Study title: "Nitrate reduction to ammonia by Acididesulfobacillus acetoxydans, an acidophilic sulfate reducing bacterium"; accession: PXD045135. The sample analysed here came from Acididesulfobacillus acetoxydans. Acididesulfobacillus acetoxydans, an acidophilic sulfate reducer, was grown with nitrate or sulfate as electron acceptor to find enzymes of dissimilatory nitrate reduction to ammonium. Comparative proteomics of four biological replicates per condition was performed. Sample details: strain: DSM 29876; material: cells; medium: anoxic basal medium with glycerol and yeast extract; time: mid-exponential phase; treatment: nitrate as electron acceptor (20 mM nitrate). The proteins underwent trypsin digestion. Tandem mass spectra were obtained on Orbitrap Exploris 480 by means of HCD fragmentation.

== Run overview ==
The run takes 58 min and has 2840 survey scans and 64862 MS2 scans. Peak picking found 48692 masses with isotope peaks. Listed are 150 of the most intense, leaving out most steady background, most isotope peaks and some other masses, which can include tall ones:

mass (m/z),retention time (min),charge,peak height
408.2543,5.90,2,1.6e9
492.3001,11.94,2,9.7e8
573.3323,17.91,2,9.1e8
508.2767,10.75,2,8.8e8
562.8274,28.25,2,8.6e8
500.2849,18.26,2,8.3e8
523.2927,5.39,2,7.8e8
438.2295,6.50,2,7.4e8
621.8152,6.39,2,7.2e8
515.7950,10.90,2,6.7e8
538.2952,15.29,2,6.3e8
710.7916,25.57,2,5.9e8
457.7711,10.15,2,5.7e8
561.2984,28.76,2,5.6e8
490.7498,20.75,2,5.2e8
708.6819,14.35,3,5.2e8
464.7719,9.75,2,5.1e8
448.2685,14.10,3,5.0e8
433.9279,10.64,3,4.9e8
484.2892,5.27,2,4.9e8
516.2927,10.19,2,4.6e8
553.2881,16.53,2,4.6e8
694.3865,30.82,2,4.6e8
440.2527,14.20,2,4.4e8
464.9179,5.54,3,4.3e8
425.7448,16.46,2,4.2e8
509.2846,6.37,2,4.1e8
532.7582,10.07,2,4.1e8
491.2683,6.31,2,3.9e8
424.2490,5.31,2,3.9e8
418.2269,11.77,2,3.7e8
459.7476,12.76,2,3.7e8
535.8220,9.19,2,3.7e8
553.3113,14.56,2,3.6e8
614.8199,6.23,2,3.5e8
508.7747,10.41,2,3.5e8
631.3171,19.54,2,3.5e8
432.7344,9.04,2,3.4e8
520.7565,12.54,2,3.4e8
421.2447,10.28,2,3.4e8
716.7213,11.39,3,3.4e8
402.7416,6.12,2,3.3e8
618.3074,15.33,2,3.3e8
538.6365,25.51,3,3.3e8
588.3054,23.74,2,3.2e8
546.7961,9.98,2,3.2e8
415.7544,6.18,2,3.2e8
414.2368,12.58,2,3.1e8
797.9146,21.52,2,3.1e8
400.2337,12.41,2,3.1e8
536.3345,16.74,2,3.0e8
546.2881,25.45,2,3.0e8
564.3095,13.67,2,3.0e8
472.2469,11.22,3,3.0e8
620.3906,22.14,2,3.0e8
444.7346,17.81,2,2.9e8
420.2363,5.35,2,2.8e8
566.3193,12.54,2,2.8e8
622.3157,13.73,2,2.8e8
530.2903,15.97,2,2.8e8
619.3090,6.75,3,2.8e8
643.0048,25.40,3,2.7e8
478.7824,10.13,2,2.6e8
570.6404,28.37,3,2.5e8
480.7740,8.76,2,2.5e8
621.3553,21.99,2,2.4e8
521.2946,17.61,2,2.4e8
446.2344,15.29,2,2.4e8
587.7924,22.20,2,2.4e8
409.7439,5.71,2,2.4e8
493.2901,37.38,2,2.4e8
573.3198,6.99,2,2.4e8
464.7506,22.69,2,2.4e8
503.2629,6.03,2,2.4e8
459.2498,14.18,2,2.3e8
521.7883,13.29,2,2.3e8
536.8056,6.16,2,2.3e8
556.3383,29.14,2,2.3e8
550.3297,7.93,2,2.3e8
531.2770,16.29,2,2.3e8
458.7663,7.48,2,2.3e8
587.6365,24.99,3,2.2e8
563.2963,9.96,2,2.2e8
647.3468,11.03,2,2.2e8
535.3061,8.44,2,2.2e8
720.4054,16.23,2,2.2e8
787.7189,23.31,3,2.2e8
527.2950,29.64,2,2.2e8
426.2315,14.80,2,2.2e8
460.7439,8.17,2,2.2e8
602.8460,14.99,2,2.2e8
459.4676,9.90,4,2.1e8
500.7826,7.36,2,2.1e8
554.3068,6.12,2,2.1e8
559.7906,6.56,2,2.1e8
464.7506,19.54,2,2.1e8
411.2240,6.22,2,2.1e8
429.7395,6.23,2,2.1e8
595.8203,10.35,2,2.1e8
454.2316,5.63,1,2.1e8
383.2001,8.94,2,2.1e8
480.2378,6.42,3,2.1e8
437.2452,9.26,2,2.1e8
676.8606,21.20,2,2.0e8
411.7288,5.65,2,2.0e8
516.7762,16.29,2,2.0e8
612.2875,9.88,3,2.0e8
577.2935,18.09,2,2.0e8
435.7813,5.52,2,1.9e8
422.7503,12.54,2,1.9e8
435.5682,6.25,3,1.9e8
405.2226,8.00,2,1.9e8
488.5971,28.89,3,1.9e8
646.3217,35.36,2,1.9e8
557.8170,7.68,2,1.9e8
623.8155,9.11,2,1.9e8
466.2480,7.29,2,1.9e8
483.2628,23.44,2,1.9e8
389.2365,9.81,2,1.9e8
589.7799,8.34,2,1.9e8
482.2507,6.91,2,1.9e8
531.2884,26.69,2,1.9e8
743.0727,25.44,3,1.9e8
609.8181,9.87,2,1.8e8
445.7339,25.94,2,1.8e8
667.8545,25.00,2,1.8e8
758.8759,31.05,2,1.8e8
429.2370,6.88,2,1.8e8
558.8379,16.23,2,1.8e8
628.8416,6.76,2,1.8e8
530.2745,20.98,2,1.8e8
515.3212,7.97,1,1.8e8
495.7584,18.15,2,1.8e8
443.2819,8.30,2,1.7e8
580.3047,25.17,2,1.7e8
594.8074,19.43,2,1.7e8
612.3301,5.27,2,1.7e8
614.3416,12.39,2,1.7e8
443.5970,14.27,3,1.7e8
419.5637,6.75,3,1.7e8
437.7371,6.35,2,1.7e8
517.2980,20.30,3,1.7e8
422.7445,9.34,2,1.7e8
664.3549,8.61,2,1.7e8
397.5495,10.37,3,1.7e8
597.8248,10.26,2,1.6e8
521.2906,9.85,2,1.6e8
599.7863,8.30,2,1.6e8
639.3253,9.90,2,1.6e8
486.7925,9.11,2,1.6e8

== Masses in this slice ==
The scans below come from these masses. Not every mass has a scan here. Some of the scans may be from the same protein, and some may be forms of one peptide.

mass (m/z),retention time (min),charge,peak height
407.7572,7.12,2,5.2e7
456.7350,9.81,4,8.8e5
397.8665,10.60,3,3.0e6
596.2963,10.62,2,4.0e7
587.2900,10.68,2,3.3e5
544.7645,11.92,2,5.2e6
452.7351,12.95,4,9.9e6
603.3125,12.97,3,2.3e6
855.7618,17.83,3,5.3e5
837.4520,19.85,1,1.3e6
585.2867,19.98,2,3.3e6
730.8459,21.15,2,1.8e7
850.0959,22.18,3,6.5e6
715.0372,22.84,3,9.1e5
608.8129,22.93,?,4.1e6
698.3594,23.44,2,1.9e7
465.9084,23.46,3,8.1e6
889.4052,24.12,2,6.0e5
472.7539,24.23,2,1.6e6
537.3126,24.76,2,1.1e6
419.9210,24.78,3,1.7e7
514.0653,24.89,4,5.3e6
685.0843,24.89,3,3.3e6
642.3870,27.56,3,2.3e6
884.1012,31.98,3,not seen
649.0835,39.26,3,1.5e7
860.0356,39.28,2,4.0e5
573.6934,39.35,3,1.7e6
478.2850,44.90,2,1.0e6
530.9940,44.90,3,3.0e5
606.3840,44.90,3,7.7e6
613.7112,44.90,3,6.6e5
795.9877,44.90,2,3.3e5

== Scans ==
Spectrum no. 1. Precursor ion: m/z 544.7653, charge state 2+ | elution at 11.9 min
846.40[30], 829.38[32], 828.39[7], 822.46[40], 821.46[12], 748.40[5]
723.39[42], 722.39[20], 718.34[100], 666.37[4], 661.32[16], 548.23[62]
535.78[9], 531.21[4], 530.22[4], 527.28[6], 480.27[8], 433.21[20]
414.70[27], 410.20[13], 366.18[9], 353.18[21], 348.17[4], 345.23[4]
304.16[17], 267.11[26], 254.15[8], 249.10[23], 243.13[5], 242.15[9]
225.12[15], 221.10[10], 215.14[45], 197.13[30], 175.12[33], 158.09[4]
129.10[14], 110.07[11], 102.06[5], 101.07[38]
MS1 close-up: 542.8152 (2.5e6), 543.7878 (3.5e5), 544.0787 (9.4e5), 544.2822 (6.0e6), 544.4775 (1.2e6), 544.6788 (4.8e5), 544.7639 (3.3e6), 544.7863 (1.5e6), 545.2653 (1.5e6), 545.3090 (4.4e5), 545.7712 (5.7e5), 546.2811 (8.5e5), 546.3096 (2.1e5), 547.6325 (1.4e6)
Ions assigned:
101.07: imm Q
102.06: a1
158.09: y1-NH3
175.12: y1
215.14: a2
225.12: b2-H2O
242.15: int. LQ
243.13: b2
304.16: y2
353.18: b3-H2O
410.20: b4-H2O
414.70: y7-H2O^2+
433.21: y3
530.22: y4-H2O
531.21: y4-NH3
548.23: y4
661.32: y5
718.34: y6
828.39: y7-H2O
829.38: y7-NH3
846.40: y7
Possible sequences:
  ELQGIDEER - 0.99
From: Amidohydrolase family (DEACI_0295, A0A8S0VYG4)

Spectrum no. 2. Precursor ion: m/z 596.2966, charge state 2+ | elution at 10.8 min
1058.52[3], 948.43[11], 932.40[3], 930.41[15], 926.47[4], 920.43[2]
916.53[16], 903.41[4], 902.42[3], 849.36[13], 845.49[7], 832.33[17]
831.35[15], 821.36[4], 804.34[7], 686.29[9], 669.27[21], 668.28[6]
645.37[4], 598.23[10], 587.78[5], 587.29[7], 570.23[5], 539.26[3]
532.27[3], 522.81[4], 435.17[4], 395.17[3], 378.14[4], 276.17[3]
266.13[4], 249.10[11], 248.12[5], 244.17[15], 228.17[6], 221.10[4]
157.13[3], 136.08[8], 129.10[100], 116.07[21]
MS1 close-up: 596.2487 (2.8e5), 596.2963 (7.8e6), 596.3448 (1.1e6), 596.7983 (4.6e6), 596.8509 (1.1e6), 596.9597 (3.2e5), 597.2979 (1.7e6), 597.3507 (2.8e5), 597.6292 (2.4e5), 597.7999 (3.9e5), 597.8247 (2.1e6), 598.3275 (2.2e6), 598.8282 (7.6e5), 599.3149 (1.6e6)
Ions assigned:
116.07: y1
136.08: imm Y
228.17: int. VK
244.17: y2
248.12: b2-H2O
249.10: b2-NH3
266.13: b2
378.14: b3-NH3
395.17: b3
435.17: b4-NH3
587.29: prec-H2O^2+
587.78: prec-NH3^2+
598.23: b5-NH3
668.28: b6-H2O
669.27: b6-NH3
686.29: b6
821.36: a7
831.35: b7-H2O
832.33: b7-NH3
849.36: b7
920.43: a8
926.47: y8
930.41: b8-H2O
948.43: b8
Possible sequences:
  QHEGYAYVKP - 0.99
From: DsrE/DsrF-like family (DEACI_1552, A0A8S0W884)

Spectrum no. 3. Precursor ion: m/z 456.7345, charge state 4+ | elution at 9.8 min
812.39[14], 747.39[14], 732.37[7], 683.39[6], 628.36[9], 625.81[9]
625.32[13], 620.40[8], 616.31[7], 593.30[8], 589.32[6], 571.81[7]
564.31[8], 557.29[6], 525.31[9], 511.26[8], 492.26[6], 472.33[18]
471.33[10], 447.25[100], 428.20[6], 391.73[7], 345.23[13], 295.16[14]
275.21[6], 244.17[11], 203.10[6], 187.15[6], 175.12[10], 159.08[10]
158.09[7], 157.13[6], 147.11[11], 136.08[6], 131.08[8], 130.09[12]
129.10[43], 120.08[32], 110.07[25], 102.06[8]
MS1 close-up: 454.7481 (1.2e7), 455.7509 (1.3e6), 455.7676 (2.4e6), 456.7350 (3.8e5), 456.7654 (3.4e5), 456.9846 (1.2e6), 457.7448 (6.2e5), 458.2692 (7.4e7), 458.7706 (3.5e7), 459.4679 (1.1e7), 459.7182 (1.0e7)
Ions assigned:
110.07: imm H
131.08: a2
158.09: y1-NH3
159.08: b2
175.12: y1
295.16: y5^2+
345.23: y3
492.26: y4
511.26: y9^2+
525.31: y5-CH4SO
557.29: b6-H2O
589.32: y5
616.31: y11-H2O^2+
625.32: y11^2+
683.39: y7-CH4SO
732.37: y13^2+
747.39: y7
Possible sequences:
  TGTTTIIDHHASPM(+15.99)AVR - 0.99
From: Amidohydrolase family (DEACI_0295, A0A8S0VYG4)

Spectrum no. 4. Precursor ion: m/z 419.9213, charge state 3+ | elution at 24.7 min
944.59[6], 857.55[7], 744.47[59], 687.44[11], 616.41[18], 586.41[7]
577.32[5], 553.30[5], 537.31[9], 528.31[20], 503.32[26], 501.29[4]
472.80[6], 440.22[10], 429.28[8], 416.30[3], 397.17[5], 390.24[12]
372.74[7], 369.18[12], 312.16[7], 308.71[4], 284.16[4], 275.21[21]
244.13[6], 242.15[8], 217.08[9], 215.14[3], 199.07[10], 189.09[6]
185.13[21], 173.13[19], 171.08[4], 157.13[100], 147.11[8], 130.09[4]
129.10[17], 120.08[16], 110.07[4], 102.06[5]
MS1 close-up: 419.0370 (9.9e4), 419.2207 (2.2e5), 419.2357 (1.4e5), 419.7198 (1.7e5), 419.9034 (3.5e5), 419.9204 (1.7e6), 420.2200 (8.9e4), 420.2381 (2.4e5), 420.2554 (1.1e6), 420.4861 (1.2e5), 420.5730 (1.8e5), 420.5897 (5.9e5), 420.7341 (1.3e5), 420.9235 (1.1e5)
Ions assigned:
102.06: imm E
129.10: y1-H2O
130.09: y1-NH3
147.11: y1
157.13: a2
185.13: b2
189.09: int. ES-CO
199.07: int. ES-H2O
217.08: int. ES
242.15: int. IGA
244.13: int. DK
275.21: y2
308.71: y5^2+
372.74: y7^2+
390.24: y3
429.28: y8^2+
472.80: y9^2+
503.32: y4
528.31: y10-H2O^2+
537.31: y10^2+
553.30: b6-H2O
616.41: y5
687.44: y6
744.47: y7
857.55: y8
944.59: y9
Possible sequences:
  AIESIGAILDKK - 0.99
From: RsbT co-antagonist protein RsbRD, N-terminal domain (DEACI_0671, A0A8S0WED7)

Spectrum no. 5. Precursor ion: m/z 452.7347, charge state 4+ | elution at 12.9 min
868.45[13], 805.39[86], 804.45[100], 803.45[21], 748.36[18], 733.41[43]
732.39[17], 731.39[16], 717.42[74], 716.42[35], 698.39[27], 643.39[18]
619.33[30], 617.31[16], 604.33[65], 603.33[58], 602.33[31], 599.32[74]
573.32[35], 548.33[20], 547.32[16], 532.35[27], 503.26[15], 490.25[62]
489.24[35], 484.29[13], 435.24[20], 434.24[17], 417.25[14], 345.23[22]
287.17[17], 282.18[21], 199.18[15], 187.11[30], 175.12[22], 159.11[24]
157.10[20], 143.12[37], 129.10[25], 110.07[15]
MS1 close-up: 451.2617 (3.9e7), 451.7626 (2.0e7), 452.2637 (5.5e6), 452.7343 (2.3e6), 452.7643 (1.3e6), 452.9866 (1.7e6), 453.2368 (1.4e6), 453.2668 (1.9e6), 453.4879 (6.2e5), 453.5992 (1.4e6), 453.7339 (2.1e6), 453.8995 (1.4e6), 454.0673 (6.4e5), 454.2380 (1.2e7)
Against scan 3, this peptide measures about 16.00 Da lighter. The peaks in common include that scan's y1 and y3. Shifted by that mass, divided by the ion's charge: that scan's y5 to 573.32, y5^2+ to 287.17, y7 to 731.39, y9^2+ to 503.26, y11^2+ to 617.31.
Ions assigned:
110.07: imm H
175.12: y1
287.17: y5^2+
345.23: y3
503.26: y9^2+
573.32: y5
617.31: y11^2+
731.39: y7
868.45: y8
Possible sequences:
  TGTTTIIDHHASPMAVR - 0.90
From: Amidohydrolase family (DEACI_0295, A0A8S0VYG4)
Further peaks fit a co-eluting peptide: RIDVDVQTGKVK/3 at m/z 453.27, with b4 484.29, y5 532.35, b5 599.32, b6 698.39

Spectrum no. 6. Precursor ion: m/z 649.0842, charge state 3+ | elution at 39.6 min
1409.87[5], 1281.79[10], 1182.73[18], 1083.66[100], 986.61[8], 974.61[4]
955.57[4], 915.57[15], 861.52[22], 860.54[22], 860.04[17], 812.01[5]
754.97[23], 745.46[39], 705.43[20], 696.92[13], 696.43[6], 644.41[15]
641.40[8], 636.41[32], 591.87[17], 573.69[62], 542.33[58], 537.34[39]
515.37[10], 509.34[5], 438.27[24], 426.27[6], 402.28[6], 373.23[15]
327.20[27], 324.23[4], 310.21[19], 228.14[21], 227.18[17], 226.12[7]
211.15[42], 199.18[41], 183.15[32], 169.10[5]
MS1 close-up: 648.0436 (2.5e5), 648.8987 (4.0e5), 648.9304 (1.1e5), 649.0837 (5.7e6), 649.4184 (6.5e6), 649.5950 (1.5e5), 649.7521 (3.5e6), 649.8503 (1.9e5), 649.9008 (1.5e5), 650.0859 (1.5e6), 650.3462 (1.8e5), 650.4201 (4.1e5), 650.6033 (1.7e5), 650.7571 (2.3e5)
Ions assigned:
169.10: int. PA
183.15: int. LP-CO
199.18: a2
211.15: int. LP
226.12: int. PAG
227.18: b2
228.14: int. VQ
310.21: int. PLV
324.23: b3
327.20: int. VQV
373.23: y6^2+
402.28: y3
426.27: int. VQVV
438.27: int. PLVQ
515.37: y4
537.34: int. PLVQV
542.33: y10^2+
573.69: y16^3+
591.87: y11^2+
636.41: int. PLVQVV
641.40: y12^2+
644.41: y5
696.43: y13-H2O^2+
696.92: y13-NH3^2+
705.43: y13^2+
745.46: y6
754.97: y14^2+
860.04: y16^2+
860.54: y16^2+ iso1
915.57: y8
986.61: y9
1083.66: y10
1182.73: y11
1281.79: y12
1409.87: y13
Possible sequences:
  LLPLVQVVPAGITEIVRK - 0.99
From: DsrE/DsrF-like family (DEACI_1552, A0A8S0W884)

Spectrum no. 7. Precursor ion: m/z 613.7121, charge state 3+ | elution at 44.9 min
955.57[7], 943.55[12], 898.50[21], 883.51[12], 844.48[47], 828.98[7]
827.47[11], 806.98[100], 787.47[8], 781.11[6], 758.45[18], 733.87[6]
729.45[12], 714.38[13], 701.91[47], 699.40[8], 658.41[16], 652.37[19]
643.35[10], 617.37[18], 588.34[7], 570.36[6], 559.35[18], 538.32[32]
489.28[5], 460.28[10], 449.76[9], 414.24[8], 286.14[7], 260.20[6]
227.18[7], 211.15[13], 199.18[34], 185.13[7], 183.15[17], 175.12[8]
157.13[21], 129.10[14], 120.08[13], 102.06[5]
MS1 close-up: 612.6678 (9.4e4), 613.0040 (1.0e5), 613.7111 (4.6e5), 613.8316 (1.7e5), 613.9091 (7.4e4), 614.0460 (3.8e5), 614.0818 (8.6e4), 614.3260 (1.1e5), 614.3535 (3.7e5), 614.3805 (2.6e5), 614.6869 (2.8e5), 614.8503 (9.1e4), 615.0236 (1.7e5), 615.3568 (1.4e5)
Ions assigned: nothing assigned
Possible sequences: no peptide assigned

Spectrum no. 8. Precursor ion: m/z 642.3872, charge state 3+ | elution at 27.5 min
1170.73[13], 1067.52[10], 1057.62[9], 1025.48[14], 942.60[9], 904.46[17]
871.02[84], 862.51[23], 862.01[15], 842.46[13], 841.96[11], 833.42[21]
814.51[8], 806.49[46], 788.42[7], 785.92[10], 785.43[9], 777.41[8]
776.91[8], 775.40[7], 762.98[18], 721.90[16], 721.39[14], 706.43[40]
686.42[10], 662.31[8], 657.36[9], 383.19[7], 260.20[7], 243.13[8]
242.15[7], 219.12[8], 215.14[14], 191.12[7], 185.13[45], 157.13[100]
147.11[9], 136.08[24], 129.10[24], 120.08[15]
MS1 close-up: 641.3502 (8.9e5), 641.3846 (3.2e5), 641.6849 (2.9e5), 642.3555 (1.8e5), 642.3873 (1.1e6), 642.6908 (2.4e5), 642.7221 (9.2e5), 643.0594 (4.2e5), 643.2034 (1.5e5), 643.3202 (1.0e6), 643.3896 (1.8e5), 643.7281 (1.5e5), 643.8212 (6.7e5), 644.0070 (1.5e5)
Compared with scan 4, the neutral mass is about 667.40 Da heavier. Recurring here: scan 4's b2 and y1. Moved by the same mass, divided by the ion's charge: scan 4's y2 to 942.60 (y8 here), y3 to 1057.62 (y9 here), y7^2+ to 706.43 (y13^2+ here), y8^2+ to 762.98 (y14^2+ here), y9^2+ to 806.49 (y15^2+ here).
Ions assigned:
129.10: y1-H2O
147.11: y1
157.13: a2
185.13: b2
215.14: int. IE-CO
242.15: int. IGA
243.13: int. IE
260.20: y2
383.19: b4-H2O
686.42: y6
706.43: y13^2+
762.98: y14^2+
806.49: y15^2+
814.51: y7
862.01: y16-H2O^2+
862.51: y16-NH3^2+
871.02: y16^2+
942.60: y8
1057.62: y9
Possible sequences:
  AIESIGAILDKKSPELLK - 0.99
From: RsbT co-antagonist protein RsbRD, N-terminal domain (DEACI_0671, A0A8S0WED7)

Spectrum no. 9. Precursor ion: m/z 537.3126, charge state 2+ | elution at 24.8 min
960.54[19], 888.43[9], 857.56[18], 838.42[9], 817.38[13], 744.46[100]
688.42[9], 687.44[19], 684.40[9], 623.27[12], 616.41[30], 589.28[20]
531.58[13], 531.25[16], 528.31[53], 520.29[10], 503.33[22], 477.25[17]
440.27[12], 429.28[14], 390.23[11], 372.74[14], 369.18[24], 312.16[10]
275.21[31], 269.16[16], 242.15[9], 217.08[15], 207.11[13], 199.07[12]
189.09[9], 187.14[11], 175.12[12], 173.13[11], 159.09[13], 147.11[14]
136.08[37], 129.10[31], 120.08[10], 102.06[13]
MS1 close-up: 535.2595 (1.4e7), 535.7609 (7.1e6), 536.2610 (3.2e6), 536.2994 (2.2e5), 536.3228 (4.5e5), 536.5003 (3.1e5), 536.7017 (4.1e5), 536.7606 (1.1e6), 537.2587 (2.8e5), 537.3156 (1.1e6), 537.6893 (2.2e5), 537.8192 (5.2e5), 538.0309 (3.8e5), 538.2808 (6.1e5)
Relative to scan 4, the neutral mass is about 184.13 Da lighter. The peaks in common include that scan's y3, y4, y5, y6, y7, y7^2+, y8 and y8^2+.
Ions assigned:
102.06: a1
129.10: y1-H2O
147.11: y1
189.09: a2
199.07: b2-H2O
217.08: b2
242.15: int. IGA
275.21: y2
312.16: b3-H2O
369.18: b4-H2O
372.74: y7^2+
390.23: y3
429.28: y8^2+
503.33: y4
528.31: prec-H2O^2+
616.41: y5
684.40: b7
687.44: y6
744.46: y7
857.56: y8
Possible sequences:
  ESIGAILDKK - 0.90
From: RsbT co-antagonist protein RsbRD, N-terminal domain (DEACI_0671, A0A8S0WED7)

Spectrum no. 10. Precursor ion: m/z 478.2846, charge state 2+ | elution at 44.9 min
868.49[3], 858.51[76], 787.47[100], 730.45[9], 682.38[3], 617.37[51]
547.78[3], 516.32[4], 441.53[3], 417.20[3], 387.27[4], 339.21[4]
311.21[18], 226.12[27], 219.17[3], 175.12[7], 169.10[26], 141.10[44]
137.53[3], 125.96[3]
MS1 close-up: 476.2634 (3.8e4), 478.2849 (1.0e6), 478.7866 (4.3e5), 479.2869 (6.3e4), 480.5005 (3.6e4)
Ions assigned:
141.10: a2
169.10: b2
175.12: y1
226.12: b3
311.21: a4
339.21: b4
387.27: y3
516.32: y4
617.37: y5
682.38: b7
730.45: y6
787.47: y7
858.51: y8
Possible sequences:
  PAGITEIVR - 0.99
From: DsrE/DsrF-like family (DEACI_1552, A0A8S0W884)

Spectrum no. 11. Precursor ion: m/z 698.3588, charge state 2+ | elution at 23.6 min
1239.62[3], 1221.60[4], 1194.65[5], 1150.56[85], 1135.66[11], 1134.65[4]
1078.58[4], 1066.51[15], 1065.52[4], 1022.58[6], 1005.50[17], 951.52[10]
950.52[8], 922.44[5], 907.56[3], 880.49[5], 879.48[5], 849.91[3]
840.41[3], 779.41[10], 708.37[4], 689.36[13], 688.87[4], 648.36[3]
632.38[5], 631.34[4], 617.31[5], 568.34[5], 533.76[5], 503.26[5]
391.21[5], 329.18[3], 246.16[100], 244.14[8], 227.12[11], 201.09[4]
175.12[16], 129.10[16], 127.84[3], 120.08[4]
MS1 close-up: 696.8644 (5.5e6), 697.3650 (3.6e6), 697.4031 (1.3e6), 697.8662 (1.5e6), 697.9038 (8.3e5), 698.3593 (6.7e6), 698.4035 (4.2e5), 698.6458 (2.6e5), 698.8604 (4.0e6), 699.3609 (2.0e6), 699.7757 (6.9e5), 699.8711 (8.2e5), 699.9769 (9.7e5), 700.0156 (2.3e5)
Ions assigned:
120.08: imm F
175.12: y1
201.09: int. EA
227.12: b2-NH3
244.14: b2
246.16: y2
391.21: b3
503.26: y9^2+
617.31: b5
689.36: prec-H2O^2+
708.37: y6
779.41: y7
922.44: b8
1005.50: y9
1150.56: b10
1221.60: b11
Possible sequences:
  SRFPEASFIDAR - 0.99
From: Amidohydrolase family (DEACI_0295, A0A8S0VYG4)

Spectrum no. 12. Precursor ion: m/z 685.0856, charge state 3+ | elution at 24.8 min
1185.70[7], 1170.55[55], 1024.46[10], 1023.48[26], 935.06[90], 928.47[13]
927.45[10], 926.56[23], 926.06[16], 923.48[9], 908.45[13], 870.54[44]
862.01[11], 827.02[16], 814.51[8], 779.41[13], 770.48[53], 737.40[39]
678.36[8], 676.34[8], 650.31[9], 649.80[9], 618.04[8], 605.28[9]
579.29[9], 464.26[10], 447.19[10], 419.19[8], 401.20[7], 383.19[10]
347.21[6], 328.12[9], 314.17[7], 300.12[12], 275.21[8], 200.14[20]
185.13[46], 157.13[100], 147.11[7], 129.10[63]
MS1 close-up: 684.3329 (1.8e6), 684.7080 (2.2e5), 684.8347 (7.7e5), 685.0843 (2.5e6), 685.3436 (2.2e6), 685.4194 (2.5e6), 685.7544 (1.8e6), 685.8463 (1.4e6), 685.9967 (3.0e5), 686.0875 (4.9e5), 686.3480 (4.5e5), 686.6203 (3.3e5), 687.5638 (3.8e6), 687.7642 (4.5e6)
Compared with scan 8, this peptide measures about 128.10 Da heavier. The peaks in common include scan 8's b2 and y1. Moved by the same mass, divided by the ion's charge: that scan's y6 to 814.51 (y7 here), y13^2+ to 770.48 (y14^2+ here), y14^2+ to 827.02 (y15^2+ here), y15^2+ to 870.54 (y16^2+ here), y16^2+ to 935.06 (y17^2+ here).
Ions assigned:
129.10: y1-H2O
147.11: y1
157.13: a2
185.13: b2
275.21: y2
314.17: b3
383.19: b4-H2O
401.20: b4
770.48: y14^2+
814.51: y7
827.02: y15^2+
870.54: y16^2+
926.06: y17-H2O^2+
926.56: y17-H2O^2+ iso1
935.06: y17^2+
Possible sequences:
  AIESIGAILDKKSPELLKK - 0.90
From: RsbT co-antagonist protein RsbRD, N-terminal domain (DEACI_0671, A0A8S0WED7)
Further peaks fit a co-eluting peptide: AKFDETVDAAFR/2 at m/z 685.34, with b2 200.14, b3 347.21, y4 464.26, y5 579.29, y6 678.36, y7 779.41, y8 908.45, y9 1023.48, y10 1170.55

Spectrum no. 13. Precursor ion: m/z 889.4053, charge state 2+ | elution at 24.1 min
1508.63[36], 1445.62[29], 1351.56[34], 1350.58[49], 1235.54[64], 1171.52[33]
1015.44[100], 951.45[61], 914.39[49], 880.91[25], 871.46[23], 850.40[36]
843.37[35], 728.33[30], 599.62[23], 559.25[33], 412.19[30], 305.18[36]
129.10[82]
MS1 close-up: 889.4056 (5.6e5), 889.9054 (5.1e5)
Ions assigned:
129.10: a2
305.18: y3
728.33: y6
843.37: y7
850.40: y8-CH4SO
914.39: y8
951.45: y9-CH4SO
1015.44: y9
1235.54: y11
1508.63: y14
Possible sequences:
  VGLGTDGYTADM(+15.99)FESAK - 0.90
From: Amidohydrolase family (DEACI_0295, A0A8S0VYG4)

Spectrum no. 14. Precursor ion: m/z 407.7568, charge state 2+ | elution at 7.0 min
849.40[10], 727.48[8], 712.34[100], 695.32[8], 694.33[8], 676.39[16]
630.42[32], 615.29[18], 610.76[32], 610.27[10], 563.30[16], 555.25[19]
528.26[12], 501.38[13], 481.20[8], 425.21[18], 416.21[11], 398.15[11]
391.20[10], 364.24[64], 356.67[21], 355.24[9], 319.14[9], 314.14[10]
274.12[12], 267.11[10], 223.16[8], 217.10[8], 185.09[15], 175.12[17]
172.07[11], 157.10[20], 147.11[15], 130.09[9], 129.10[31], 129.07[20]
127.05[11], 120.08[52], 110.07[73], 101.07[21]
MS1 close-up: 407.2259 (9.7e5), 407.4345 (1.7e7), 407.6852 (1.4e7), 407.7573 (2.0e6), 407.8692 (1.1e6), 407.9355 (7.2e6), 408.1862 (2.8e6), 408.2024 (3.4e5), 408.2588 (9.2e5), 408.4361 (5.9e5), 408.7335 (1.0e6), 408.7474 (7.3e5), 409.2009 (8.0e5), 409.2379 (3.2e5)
Ions assigned:
129.10: y1-H2O
130.09: y1-NH3
147.11: y1
157.10: a2
185.09: b2
314.14: b3
355.24: y6-H2O^2+
364.24: y6^2+
501.38: y4
630.42: y5
727.48: y6
Possible sequences:
  SPELLKK - 0.99
From: RsbT co-antagonist protein RsbRD, N-terminal domain (DEACI_0671, A0A8S0WED7)
Further peaks fit a co-eluting peptide: AGNFQMEHPSHSER/4 at m/z 407.43, with b2 129.07, y1 175.12, y3 391.20, y4 528.26, y5 615.29, y6 712.34, y7 849.40

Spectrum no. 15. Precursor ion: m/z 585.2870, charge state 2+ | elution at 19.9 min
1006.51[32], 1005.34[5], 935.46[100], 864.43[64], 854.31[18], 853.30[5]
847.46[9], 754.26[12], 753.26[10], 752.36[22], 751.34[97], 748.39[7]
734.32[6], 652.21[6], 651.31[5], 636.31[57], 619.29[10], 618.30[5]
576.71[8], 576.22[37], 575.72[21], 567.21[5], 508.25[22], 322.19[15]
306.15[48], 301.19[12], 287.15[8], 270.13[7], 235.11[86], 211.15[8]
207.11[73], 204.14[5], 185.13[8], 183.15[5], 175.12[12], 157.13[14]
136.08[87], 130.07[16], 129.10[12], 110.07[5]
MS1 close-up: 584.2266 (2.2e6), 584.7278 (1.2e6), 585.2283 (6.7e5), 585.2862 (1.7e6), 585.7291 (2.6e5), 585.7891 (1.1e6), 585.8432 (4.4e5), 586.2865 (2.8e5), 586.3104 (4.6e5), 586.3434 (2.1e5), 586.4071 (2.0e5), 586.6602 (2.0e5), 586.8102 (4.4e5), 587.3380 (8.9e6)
Ions assigned:
136.08: imm Y
157.13: int. AL-CO
175.12: y1
185.13: int. AL
207.11: a2
235.11: b2
306.15: b3
322.19: y2
508.25: y4
618.30: y5-H2O
619.29: y5-NH3
636.31: y5
734.32: y6-NH3
751.34: y6
864.43: y7
935.46: y8
1006.51: y9
Possible sequences:
  YAALDQGEFR - 0.99
From: Cell shape-determining protein MreC (DEACI_0059, A0A8S0XUH8)

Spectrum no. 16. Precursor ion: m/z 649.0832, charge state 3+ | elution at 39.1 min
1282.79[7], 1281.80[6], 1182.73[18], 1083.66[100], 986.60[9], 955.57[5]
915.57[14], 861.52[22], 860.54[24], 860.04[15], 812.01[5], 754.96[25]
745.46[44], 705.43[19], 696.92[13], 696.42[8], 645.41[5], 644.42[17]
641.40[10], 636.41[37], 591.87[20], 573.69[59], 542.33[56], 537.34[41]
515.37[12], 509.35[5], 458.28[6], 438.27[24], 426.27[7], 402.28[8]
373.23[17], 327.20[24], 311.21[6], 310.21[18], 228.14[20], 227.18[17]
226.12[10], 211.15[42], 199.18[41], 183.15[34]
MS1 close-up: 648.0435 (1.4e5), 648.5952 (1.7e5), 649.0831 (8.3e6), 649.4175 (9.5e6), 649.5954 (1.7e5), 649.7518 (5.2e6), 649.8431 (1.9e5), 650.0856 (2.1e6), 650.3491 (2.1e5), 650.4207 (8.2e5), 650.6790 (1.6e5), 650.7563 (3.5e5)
Same precursor as scan 6. Recurring here: scan 6's y11, y11^2+, y12, y12^2+, y13^2+, y14^2+, y16^2+ and y16^3+.
Ions assigned:
183.15: int. LP-CO
199.18: a2
211.15: int. LP
226.12: int. PAG
227.18: b2
228.14: int. VQ
310.21: int. PLV
327.20: int. VQV
373.23: y6^2+
402.28: y3
426.27: int. VQVV
438.27: int. PLVQ
458.28: y8^2+
515.37: y4
537.34: int. PLVQV
542.33: y10^2+
573.69: y16^3+
591.87: y11^2+
636.41: int. PLVQVV
641.40: y12^2+
644.42: y5
696.42: y13-H2O^2+
696.92: y13-NH3^2+
705.43: y13^2+
745.46: y6
754.96: y14^2+
860.04: y16^2+
860.54: y16^2+ iso1
915.57: y8
986.60: y9
1083.66: y10
1182.73: y11
1281.80: y12
1282.79: y12 iso1
Possible sequences:
  LLPLVQVVPAGITEIVRK - 0.99
From: DsrE/DsrF-like family (DEACI_1552, A0A8S0W884)

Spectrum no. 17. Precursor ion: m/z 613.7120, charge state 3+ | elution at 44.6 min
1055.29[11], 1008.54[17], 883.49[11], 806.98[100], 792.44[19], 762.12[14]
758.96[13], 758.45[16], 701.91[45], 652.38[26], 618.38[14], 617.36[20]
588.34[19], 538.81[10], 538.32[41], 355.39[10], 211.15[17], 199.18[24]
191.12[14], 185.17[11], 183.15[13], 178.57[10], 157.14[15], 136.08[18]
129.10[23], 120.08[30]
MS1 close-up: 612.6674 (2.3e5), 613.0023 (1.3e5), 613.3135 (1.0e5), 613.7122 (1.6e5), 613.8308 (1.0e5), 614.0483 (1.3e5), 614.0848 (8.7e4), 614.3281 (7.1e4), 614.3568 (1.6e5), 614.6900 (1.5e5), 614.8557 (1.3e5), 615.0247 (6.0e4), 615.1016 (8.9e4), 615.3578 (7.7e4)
Ions assigned:
183.15: int. LP-CO
199.18: a2
211.15: int. LP
538.32: y15^3+
538.81: y10^2+
588.34: y11^2+
652.38: y12^2+
701.91: y13^2+
758.45: y14^2+
806.98: y15^2+
Possible sequences:
  LLPLVQVVPAGITEIVR + a sodium ion in place of a proton (+21.982 Da) (site open) - 0.40
From: DsrE/DsrF-like family (DEACI_1552, A0A8S0W884), if the peptide is right

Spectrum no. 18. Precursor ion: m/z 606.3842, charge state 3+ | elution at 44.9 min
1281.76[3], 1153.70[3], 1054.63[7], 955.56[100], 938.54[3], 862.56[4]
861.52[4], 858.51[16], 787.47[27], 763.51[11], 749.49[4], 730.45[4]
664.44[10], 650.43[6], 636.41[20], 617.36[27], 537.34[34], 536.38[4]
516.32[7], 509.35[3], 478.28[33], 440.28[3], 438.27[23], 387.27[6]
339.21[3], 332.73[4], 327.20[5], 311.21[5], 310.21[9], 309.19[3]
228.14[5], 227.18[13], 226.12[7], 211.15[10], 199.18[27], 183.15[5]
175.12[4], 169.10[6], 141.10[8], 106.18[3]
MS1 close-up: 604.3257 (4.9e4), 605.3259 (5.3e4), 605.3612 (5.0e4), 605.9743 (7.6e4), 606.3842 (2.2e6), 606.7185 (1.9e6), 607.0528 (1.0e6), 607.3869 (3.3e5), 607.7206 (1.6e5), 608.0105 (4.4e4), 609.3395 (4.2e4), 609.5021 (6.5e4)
Relative to scan 16, this peptide measures about 128.10 Da lighter. Recurring here: scan 16's b2. Moved by the same mass, divided by the ion's charge: scan 16's y4 to 387.27 (y3 here), y5 to 516.32 (y4 here), y6 to 617.36 (y5 here), y6^2+ to 309.19 (y5^2+ here), y8 to 787.47 (y7 here).
Ions assigned:
141.10: int. PA-CO
169.10: int. PA
175.12: y1
183.15: int. LP-CO
199.18: a2
211.15: int. LP
226.12: int. PAG
227.18: b2
228.14: int. VQ
309.19: y5^2+
310.21: int. PLV
327.20: int. VQV
339.21: int. PAGI
387.27: y3
438.27: int. PLVQ
478.28: y9^2+
516.32: y4
536.38: b5
537.34: int. PLVQV
617.36: y5
636.41: int. PLVQVV
664.44: b6
730.45: y6
763.51: b7
787.47: y7
858.51: y8
938.54: y9-NH3
955.56: y9
1054.63: y10
1153.70: y11
1281.76: y12
Possible sequences:
  LLPLVQVVPAGITEIVR - 0.99
From: DsrE/DsrF-like family (DEACI_1552, A0A8S0W884)

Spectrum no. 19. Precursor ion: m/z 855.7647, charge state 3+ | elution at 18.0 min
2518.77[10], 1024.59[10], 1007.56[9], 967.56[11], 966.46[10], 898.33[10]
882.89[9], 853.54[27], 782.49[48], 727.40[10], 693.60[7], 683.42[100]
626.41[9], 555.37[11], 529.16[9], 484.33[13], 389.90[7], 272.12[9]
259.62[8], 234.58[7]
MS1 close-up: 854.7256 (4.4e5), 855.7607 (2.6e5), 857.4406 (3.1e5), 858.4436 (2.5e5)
Ions assigned:
484.33: y4
555.37: y5
626.41: y6
683.42: y7
782.49: y8
853.54: y9
882.89: b17-H2O^2+
966.46: b9
967.56: y10
1007.56: y11-NH3
1024.59: y11
Possible sequences:
  ESATQVVHNPESNM(+15.99)GNAVGAAPVLR selected as M+1 - 0.80
From: Amidohydrolase family (DEACI_0295, A0A8S0VYG4), if the peptide is right

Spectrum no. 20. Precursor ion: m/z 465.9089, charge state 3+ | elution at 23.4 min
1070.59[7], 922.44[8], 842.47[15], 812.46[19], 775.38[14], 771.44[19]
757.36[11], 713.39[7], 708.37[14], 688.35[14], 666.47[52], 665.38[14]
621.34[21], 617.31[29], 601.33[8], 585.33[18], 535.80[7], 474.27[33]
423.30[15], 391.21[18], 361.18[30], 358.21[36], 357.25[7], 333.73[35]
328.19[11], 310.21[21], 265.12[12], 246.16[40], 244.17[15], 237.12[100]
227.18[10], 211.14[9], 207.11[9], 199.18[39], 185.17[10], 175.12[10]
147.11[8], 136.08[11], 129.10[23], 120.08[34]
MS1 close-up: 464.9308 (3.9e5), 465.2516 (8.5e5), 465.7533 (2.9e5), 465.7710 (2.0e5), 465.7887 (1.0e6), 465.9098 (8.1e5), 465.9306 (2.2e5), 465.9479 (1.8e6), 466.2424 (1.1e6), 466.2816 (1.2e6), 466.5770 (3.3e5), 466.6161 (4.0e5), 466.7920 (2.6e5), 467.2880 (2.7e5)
The same neutral mass as scan 11, at another charge and at about the same time. Recurring here: that scan's b3, b5, b8, y1, y2 and y6.
Ions assigned:
120.08: imm F
175.12: y1
246.16: y2
361.18: y3
391.21: b3
474.27: y4
617.31: b5
621.34: y5
688.35: b6
708.37: y6
757.36: b7-H2O
775.38: b7
922.44: b8
Possible sequences:
  SRFPEASFIDAR - 0.99
From: Amidohydrolase family (DEACI_0295, A0A8S0VYG4)
Further peaks fit a co-eluting peptide: IIVDLAGIKDPNK/3 at m/z 465.95, with y1 147.11, b2 227.18, y3 358.21, y5 601.33, y7 771.44, y8 842.47, y10 1070.59

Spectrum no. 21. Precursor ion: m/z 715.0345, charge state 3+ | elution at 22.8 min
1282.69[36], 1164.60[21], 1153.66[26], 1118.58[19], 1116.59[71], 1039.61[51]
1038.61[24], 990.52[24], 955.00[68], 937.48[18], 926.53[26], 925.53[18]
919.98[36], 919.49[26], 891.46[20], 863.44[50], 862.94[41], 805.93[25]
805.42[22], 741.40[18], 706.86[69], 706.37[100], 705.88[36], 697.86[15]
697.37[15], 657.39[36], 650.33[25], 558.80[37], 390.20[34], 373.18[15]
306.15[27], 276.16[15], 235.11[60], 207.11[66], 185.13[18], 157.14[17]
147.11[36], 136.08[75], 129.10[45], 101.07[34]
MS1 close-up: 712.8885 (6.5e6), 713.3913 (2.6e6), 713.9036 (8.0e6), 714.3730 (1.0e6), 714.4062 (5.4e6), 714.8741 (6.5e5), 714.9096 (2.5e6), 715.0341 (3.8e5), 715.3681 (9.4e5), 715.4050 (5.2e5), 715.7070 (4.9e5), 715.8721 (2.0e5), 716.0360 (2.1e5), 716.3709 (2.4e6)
Ions assigned:
101.07: imm Q
129.10: y1-H2O
136.08: imm Y
147.11: y1
207.11: a2
235.11: b2
306.15: b3
741.40: y13^2+
805.42: y14^2+
805.93: y14^2+ iso1
862.94: y15^2+
863.44: y15^2+ iso1
919.49: y16^2+
955.00: y17^2+
990.52: y18^2+
Possible sequences:
  YAALDQGEFRSPALDKYAK - 0.90
From: Cell shape-determining protein MreC (DEACI_0059, A0A8S0XUH8)

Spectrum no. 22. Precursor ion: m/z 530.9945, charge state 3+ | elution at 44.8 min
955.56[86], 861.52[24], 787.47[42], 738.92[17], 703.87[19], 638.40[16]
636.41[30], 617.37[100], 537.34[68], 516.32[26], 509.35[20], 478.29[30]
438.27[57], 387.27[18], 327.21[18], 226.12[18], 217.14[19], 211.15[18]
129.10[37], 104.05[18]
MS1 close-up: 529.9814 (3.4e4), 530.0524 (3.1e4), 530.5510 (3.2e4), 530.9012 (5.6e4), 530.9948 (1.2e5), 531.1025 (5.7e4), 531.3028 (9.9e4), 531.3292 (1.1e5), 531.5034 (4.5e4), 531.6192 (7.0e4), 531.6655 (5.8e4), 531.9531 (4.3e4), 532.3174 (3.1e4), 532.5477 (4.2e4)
Against scan 18, this peptide measures about 226.17 Da lighter. The two peak together, so the shorter may have broken off the longer in the ion source. The peaks in common include that scan's y3, y4, y5, y7, y9 and y9^2+. Moved by the same mass: that scan's b6 to 438.27 (b4 here), b7 to 537.34 (b5 here).
Ions assigned:
211.15: b2
226.12: int. PAG
327.21: int. VQV
387.27: y3
438.27: b4
478.29: y9^2+
509.35: a5
516.32: y4
537.34: b5
617.37: y5
636.41: b6
787.47: y7
861.52: b9
955.56: y9
Possible sequences:
  PLVQVVPAGITEIVR - 0.99
From: DsrE/DsrF-like family (DEACI_1552, A0A8S0W884)

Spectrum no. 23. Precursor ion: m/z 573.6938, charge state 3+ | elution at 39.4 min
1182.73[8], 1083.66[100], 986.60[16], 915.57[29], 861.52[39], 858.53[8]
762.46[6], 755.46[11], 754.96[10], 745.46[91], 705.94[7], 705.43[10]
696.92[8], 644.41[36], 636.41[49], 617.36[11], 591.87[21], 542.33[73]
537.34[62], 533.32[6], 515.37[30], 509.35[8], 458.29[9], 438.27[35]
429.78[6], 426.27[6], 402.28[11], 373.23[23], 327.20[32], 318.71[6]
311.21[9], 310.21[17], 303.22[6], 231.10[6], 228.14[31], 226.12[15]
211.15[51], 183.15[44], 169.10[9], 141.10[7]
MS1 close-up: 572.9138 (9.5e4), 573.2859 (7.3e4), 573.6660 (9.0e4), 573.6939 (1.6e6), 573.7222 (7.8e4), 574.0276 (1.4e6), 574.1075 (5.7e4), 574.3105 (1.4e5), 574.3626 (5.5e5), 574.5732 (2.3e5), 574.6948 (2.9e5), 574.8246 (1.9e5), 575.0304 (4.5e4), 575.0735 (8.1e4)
Compared with scan 22, this peptide measures about 128.10 Da heavier. Shared peaks include scan 22's b2, b4, b5, b6 and b9. Moved by the same mass: scan 22's y3 to 515.37 (y4 here), y4 to 644.41 (y5 here), y5 to 745.46 (y6 here), y7 to 915.57 (y8 here), y9 to 1083.66 (y10 here).
Ions assigned:
141.10: int. PA-CO
169.10: int. PA
183.15: a2
211.15: b2
226.12: int. PAG
228.14: int. VQ
231.10: int. TE
303.22: y2
310.21: b3
327.20: int. VQV
373.23: y6^2+
402.28: y3
426.27: int. VQVV
429.78: y7^2+
438.27: b4
458.29: y8^2+
509.35: a5
515.37: y4
533.32: y10-H2O^2+
537.34: b5
542.33: y10^2+
591.87: y11^2+
636.41: b6
644.41: y5
696.92: y13-NH3^2+
705.43: y13^2+
745.46: y6
754.96: y14^2+
755.46: y14^2+ iso1
861.52: b9
915.57: y8
986.60: y9
1083.66: y10
1182.73: y11
Possible sequences:
  PLVQVVPAGITEIVRK - 0.99
From: DsrE/DsrF-like family (DEACI_1552, A0A8S0W884)

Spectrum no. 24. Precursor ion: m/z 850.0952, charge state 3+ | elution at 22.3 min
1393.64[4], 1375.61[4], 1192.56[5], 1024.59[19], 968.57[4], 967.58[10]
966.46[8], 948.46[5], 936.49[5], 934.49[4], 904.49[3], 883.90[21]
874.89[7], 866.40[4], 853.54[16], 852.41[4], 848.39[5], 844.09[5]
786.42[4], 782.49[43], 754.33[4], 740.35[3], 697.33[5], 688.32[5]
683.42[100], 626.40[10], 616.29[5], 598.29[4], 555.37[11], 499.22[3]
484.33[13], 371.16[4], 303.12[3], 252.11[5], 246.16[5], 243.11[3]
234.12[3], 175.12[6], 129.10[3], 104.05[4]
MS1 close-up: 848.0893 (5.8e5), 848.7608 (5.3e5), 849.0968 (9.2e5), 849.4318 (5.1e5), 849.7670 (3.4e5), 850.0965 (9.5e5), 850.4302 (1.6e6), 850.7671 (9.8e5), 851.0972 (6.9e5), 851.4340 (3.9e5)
Ions assigned:
104.05: imm M
175.12: y1
243.11: int. GNA
252.11: int. HN
303.12: int. NMG
371.16: b4-H2O
484.33: y4
499.22: b5-H2O
555.37: y5
598.29: b6-H2O
616.29: b6
626.40: y6
683.42: y7
688.32: b13-H2O^2+
697.33: b13^2+
754.33: b14-NH3^2+
782.49: y8
844.09: prec-H2O^3+
848.39: b16^2+
852.41: b8
853.54: y9
874.89: b17-H2O^2+
883.90: b17^2+
948.46: b9-H2O
966.46: b9
967.58: y10
1024.59: y11
1192.56: b11
1375.61: b13-H2O
1393.64: b13
Possible sequences:
  ESATQVVHNPESNMGNAVGAAPVLR - 0.99
From: Amidohydrolase family (DEACI_0295, A0A8S0VYG4)

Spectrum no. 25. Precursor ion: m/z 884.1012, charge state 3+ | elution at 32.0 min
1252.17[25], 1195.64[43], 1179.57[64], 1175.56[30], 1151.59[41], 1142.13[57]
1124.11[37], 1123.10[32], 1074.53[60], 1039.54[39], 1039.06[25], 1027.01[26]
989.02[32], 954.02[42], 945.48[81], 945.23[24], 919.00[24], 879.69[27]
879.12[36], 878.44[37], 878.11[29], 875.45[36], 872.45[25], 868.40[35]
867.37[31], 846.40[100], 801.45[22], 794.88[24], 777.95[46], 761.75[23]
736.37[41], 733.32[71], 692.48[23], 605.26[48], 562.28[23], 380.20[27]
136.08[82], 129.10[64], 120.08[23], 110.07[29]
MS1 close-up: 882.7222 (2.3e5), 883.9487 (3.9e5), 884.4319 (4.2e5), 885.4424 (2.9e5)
Ions assigned:
136.08: imm Y
605.26: y5
733.32: y6
736.37: y14^2+
846.40: y7
872.45: b7
878.11: prec-H2O^3+
878.44: prec-NH3^3+
945.48: y8
1074.53: y9
1175.56: y10
1179.57: b10
Possible sequences:
  KWLDSIEGSYPAGATEVLQDEEGR - 0.90
From: RsbT co-antagonist protein RsbRD, N-terminal domain (DEACI_0671, A0A8S0WED7)

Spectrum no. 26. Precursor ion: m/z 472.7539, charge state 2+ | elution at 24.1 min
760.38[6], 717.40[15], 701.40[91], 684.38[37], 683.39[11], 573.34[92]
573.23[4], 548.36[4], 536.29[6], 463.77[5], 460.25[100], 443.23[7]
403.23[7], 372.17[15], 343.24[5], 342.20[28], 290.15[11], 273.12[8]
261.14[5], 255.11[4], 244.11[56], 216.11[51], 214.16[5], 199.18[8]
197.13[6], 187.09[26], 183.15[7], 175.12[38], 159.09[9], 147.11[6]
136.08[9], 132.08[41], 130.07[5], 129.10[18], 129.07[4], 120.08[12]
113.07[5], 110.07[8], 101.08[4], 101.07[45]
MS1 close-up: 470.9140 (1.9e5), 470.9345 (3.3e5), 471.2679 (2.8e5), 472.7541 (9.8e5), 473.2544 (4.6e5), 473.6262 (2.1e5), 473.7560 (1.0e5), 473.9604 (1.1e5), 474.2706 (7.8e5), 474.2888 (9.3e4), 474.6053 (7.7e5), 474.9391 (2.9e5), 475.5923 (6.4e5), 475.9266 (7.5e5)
Ions assigned:
101.07: imm Q
159.09: imm W
175.12: y1
216.11: a2
244.11: b2
273.12: y2-NH3
290.15: y2
342.20: y6-H2O^2+
372.17: b3
403.23: y3
443.23: y4-NH3
460.25: y4
573.34: y5
683.39: y6-H2O
684.38: y6-NH3
701.40: y6
Possible sequences:
  GWQIGIDR - 0.99
From: Ribosome maturation factor RimM (rimM, A0A8S0WHH7)

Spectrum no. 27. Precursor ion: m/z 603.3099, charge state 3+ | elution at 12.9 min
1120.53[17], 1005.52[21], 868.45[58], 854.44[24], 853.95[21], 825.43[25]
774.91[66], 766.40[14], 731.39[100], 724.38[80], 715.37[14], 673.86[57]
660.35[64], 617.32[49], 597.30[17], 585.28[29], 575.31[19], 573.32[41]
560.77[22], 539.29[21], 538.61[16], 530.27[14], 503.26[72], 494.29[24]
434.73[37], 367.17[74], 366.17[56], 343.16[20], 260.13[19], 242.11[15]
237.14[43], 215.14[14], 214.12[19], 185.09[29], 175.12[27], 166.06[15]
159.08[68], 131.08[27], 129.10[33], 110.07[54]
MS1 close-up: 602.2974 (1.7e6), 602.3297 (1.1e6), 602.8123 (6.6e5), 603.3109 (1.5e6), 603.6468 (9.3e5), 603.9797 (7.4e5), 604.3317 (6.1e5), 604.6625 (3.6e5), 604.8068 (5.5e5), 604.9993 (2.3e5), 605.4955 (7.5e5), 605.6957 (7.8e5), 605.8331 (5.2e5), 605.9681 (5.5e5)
The same neutral mass as scan 5, at another charge and at about the same time. Recurring here: that scan's y1, y5, y7, y8, y9^2+ and y11^2+.
Ions assigned:
110.07: imm H
131.08: a2
159.08: b2
175.12: y1
185.09: int. SP
215.14: int. TI
242.11: b3-H2O
260.13: b3
343.16: b4-H2O
434.73: y8^2+
503.26: y9^2+
530.27: b10-H2O^2+
560.77: y10^2+
573.32: y5
575.31: b6
597.30: prec-H2O^3+
617.32: y11^2+
660.35: y6
673.86: y12^2+
715.37: y13-H2O^2+
724.38: y13^2+
731.39: y7
766.40: y14-NH3^2+
774.91: y14^2+
825.43: y15^2+
853.95: y16^2+
854.44: y16^2+ iso1
868.45: y8
1120.53: y10
Possible sequences:
  TGTTTIIDHHASPMAVR - 0.99
From: Amidohydrolase family (DEACI_0295, A0A8S0VYG4)

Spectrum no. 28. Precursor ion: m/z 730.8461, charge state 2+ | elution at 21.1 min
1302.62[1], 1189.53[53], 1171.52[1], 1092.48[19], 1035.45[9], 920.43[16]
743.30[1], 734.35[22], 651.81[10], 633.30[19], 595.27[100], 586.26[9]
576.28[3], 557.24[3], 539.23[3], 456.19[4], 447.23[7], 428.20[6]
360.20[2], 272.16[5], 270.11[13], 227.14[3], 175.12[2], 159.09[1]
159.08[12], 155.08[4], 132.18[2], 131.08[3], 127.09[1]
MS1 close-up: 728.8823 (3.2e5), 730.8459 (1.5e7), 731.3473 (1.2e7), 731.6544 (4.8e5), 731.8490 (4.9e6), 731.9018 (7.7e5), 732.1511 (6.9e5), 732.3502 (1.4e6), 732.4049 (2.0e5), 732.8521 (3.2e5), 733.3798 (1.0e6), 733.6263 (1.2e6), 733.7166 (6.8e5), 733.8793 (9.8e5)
Ions assigned:
127.09: int. PG-CO
131.08: a2
155.08: int. PG
159.08: b2
159.09: imm W
175.12: y1
270.11: int. PGD
272.16: b3
360.20: y3
447.23: y4
456.19: int. PGDW
557.24: int. PGDWT
576.28: y5
586.26: y11-H2O^2+
595.27: y11^2+
633.30: y6
651.81: y12^2+
734.35: y7
920.43: y8
1035.45: y9
1092.48: y10
1171.52: y11-H2O
1189.53: y11
1302.62: y12
Possible sequences:
  SALPGDWTGESGQR - 0.99
From: RsbT co-antagonist protein RsbRD, N-terminal domain (DEACI_0671, A0A8S0WED7)

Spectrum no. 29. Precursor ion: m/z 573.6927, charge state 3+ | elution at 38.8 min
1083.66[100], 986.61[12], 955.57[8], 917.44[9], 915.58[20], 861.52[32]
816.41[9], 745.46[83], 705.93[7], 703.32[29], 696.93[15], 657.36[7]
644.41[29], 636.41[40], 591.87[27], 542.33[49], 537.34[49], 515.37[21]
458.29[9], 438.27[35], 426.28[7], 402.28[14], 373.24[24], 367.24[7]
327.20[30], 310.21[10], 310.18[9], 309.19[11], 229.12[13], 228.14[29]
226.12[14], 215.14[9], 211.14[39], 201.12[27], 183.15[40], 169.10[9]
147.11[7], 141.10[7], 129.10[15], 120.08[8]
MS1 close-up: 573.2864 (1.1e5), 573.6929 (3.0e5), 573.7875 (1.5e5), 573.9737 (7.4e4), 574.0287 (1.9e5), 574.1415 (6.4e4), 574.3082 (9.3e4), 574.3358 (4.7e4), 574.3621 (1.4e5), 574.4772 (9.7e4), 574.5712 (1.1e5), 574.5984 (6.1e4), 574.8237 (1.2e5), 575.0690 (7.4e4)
The same precursor as scan 23. The peaks in common include scan 23's y6, y6^2+, y8, y8^2+, y9, y10, y10^2+ and y11^2+.
Ions assigned:
129.10: y1-H2O
141.10: int. PA-CO
147.11: y1
169.10: int. PA
183.15: a2
211.14: b2
215.14: int. IT
226.12: int. PAG
228.14: int. VQ
310.21: b3
327.20: int. VQV
367.24: int. VVPA
373.24: y6^2+
402.28: y3
438.27: b4
458.29: y8^2+
515.37: y4
537.34: b5
542.33: y10^2+
591.87: y11^2+
636.41: b6
644.41: y5
696.93: y13-NH3^2+
745.46: y6
861.52: b9
915.58: y8
986.61: y9
1083.66: y10
Possible sequences:
  PLVQVVPAGITEIVRK - 0.99
From: DsrE/DsrF-like family (DEACI_1552, A0A8S0W884)

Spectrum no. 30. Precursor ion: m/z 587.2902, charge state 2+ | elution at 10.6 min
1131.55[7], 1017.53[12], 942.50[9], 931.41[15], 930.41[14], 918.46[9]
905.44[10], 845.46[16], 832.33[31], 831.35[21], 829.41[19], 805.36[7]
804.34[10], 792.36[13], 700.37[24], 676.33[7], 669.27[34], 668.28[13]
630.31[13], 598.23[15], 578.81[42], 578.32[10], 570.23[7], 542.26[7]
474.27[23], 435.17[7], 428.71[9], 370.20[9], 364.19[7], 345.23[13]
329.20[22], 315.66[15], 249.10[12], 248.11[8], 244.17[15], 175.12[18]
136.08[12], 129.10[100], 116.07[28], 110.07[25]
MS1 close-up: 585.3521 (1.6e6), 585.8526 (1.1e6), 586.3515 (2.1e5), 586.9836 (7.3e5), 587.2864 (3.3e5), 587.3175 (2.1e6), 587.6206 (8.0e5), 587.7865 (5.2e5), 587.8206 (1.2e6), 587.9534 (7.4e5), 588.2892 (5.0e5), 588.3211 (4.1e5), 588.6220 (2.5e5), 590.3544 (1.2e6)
Ions assigned: nothing assigned
Possible sequences: no peptide assigned

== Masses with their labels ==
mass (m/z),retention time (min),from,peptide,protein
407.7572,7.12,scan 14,SPELLKK,"RsbT co-antagonist protein RsbRD, N-terminal domain (A0A8S0WED7)"
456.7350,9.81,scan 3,TGTTTIIDHHASPM(+15.99)AVR,Amidohydrolase family (A0A8S0VYG4)
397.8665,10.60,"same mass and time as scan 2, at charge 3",QHEGYAYVKP,DsrE/DsrF-like family (A0A8S0W884)
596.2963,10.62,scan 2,QHEGYAYVKP,DsrE/DsrF-like family (A0A8S0W884)
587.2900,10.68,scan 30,not assigned,-
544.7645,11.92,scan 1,ELQGIDEER,Amidohydrolase family (A0A8S0VYG4)
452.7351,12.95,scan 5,TGTTTIIDHHASPMAVR,Amidohydrolase family (A0A8S0VYG4)
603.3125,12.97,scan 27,TGTTTIIDHHASPMAVR,Amidohydrolase family (A0A8S0VYG4)
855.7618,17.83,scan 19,ESATQVVHNPESNM(+15.99)GNAVGAAPVLR selected as M+1 (uncertain),"Amidohydrolase family (A0A8S0VYG4), if the peptide is right"
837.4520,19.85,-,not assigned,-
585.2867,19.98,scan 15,YAALDQGEFR,Cell shape-determining protein MreC (A0A8S0XUH8)
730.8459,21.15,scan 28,SALPGDWTGESGQR,"RsbT co-antagonist protein RsbRD, N-terminal domain (A0A8S0WED7)"
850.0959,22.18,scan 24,ESATQVVHNPESNMGNAVGAAPVLR,Amidohydrolase family (A0A8S0VYG4)
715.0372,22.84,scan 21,YAALDQGEFRSPALDKYAK,Cell shape-determining protein MreC (A0A8S0XUH8)
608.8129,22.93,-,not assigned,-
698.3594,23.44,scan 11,SRFPEASFIDAR,Amidohydrolase family (A0A8S0VYG4)
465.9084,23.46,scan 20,SRFPEASFIDAR,Amidohydrolase family (A0A8S0VYG4)
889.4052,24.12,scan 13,VGLGTDGYTADM(+15.99)FESAK,Amidohydrolase family (A0A8S0VYG4)
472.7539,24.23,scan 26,GWQIGIDR,rimM
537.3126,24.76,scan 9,ESIGAILDKK,"RsbT co-antagonist protein RsbRD, N-terminal domain (A0A8S0WED7)"
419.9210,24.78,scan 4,AIESIGAILDKK,"RsbT co-antagonist protein RsbRD, N-terminal domain (A0A8S0WED7)"
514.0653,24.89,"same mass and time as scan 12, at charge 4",AIESIGAILDKKSPELLKK,"RsbT co-antagonist protein RsbRD, N-terminal domain (A0A8S0WED7)"
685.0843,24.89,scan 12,AIESIGAILDKKSPELLKK,"RsbT co-antagonist protein RsbRD, N-terminal domain (A0A8S0WED7)"
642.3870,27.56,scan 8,AIESIGAILDKKSPELLK,"RsbT co-antagonist protein RsbRD, N-terminal domain (A0A8S0WED7)"
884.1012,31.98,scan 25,KWLDSIEGSYPAGATEVLQDEEGR,"RsbT co-antagonist protein RsbRD, N-terminal domain (A0A8S0WED7)"
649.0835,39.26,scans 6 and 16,LLPLVQVVPAGITEIVRK,DsrE/DsrF-like family (A0A8S0W884)
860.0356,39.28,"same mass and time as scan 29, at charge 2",PLVQVVPAGITEIVRK,DsrE/DsrF-like family (A0A8S0W884)
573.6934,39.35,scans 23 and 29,PLVQVVPAGITEIVRK,DsrE/DsrF-like family (A0A8S0W884)
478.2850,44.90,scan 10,PAGITEIVR,DsrE/DsrF-like family (A0A8S0W884)
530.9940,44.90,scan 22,PLVQVVPAGITEIVR,DsrE/DsrF-like family (A0A8S0W884)
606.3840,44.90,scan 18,LLPLVQVVPAGITEIVR,DsrE/DsrF-like family (A0A8S0W884)
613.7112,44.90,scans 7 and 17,LLPLVQVVPAGITEIVR with a sodium ion in place of a proton (+21.982 Da); the site is not settled (only a guess),"DsrE/DsrF-like family (A0A8S0W884), if the peptide is right"
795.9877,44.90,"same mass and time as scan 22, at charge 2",PLVQVVPAGITEIVR,DsrE/DsrF-like family (A0A8S0W884)

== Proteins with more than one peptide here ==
- Scans 1, 3, 5, 11, 13, 20, 24 and 27: 5 peptides of Amidohydrolase family (DEACI_0295, A0A8S0VYG4). These scans cover residues 42-53, 120-136, 275-299, 307-323 and 418-426 of its 442 residues. Scan 19 may belong here too.
- Scans 2, 6, 10, 16, 18, 22, 23 and 29: 6 peptides of DsrE/DsrF-like family (DEACI_1552, A0A8S0W884). These scans cover residues 102-129 of its 129 residues. Scan 17 may belong here too.
- Scans 4, 8, 9, 12, 14, 25 and 28: 7 peptides of RsbT co-antagonist protein RsbRD, N-terminal domain (DEACI_0671, A0A8S0WED7). These scans cover residues 2-43 and 106-119 of its 177 residues.
- Scans 15 and 21: 2 peptides of Cell shape-determining protein MreC (DEACI_0059, A0A8S0XUH8). These scans cover residues 112-130 of its 296 residues.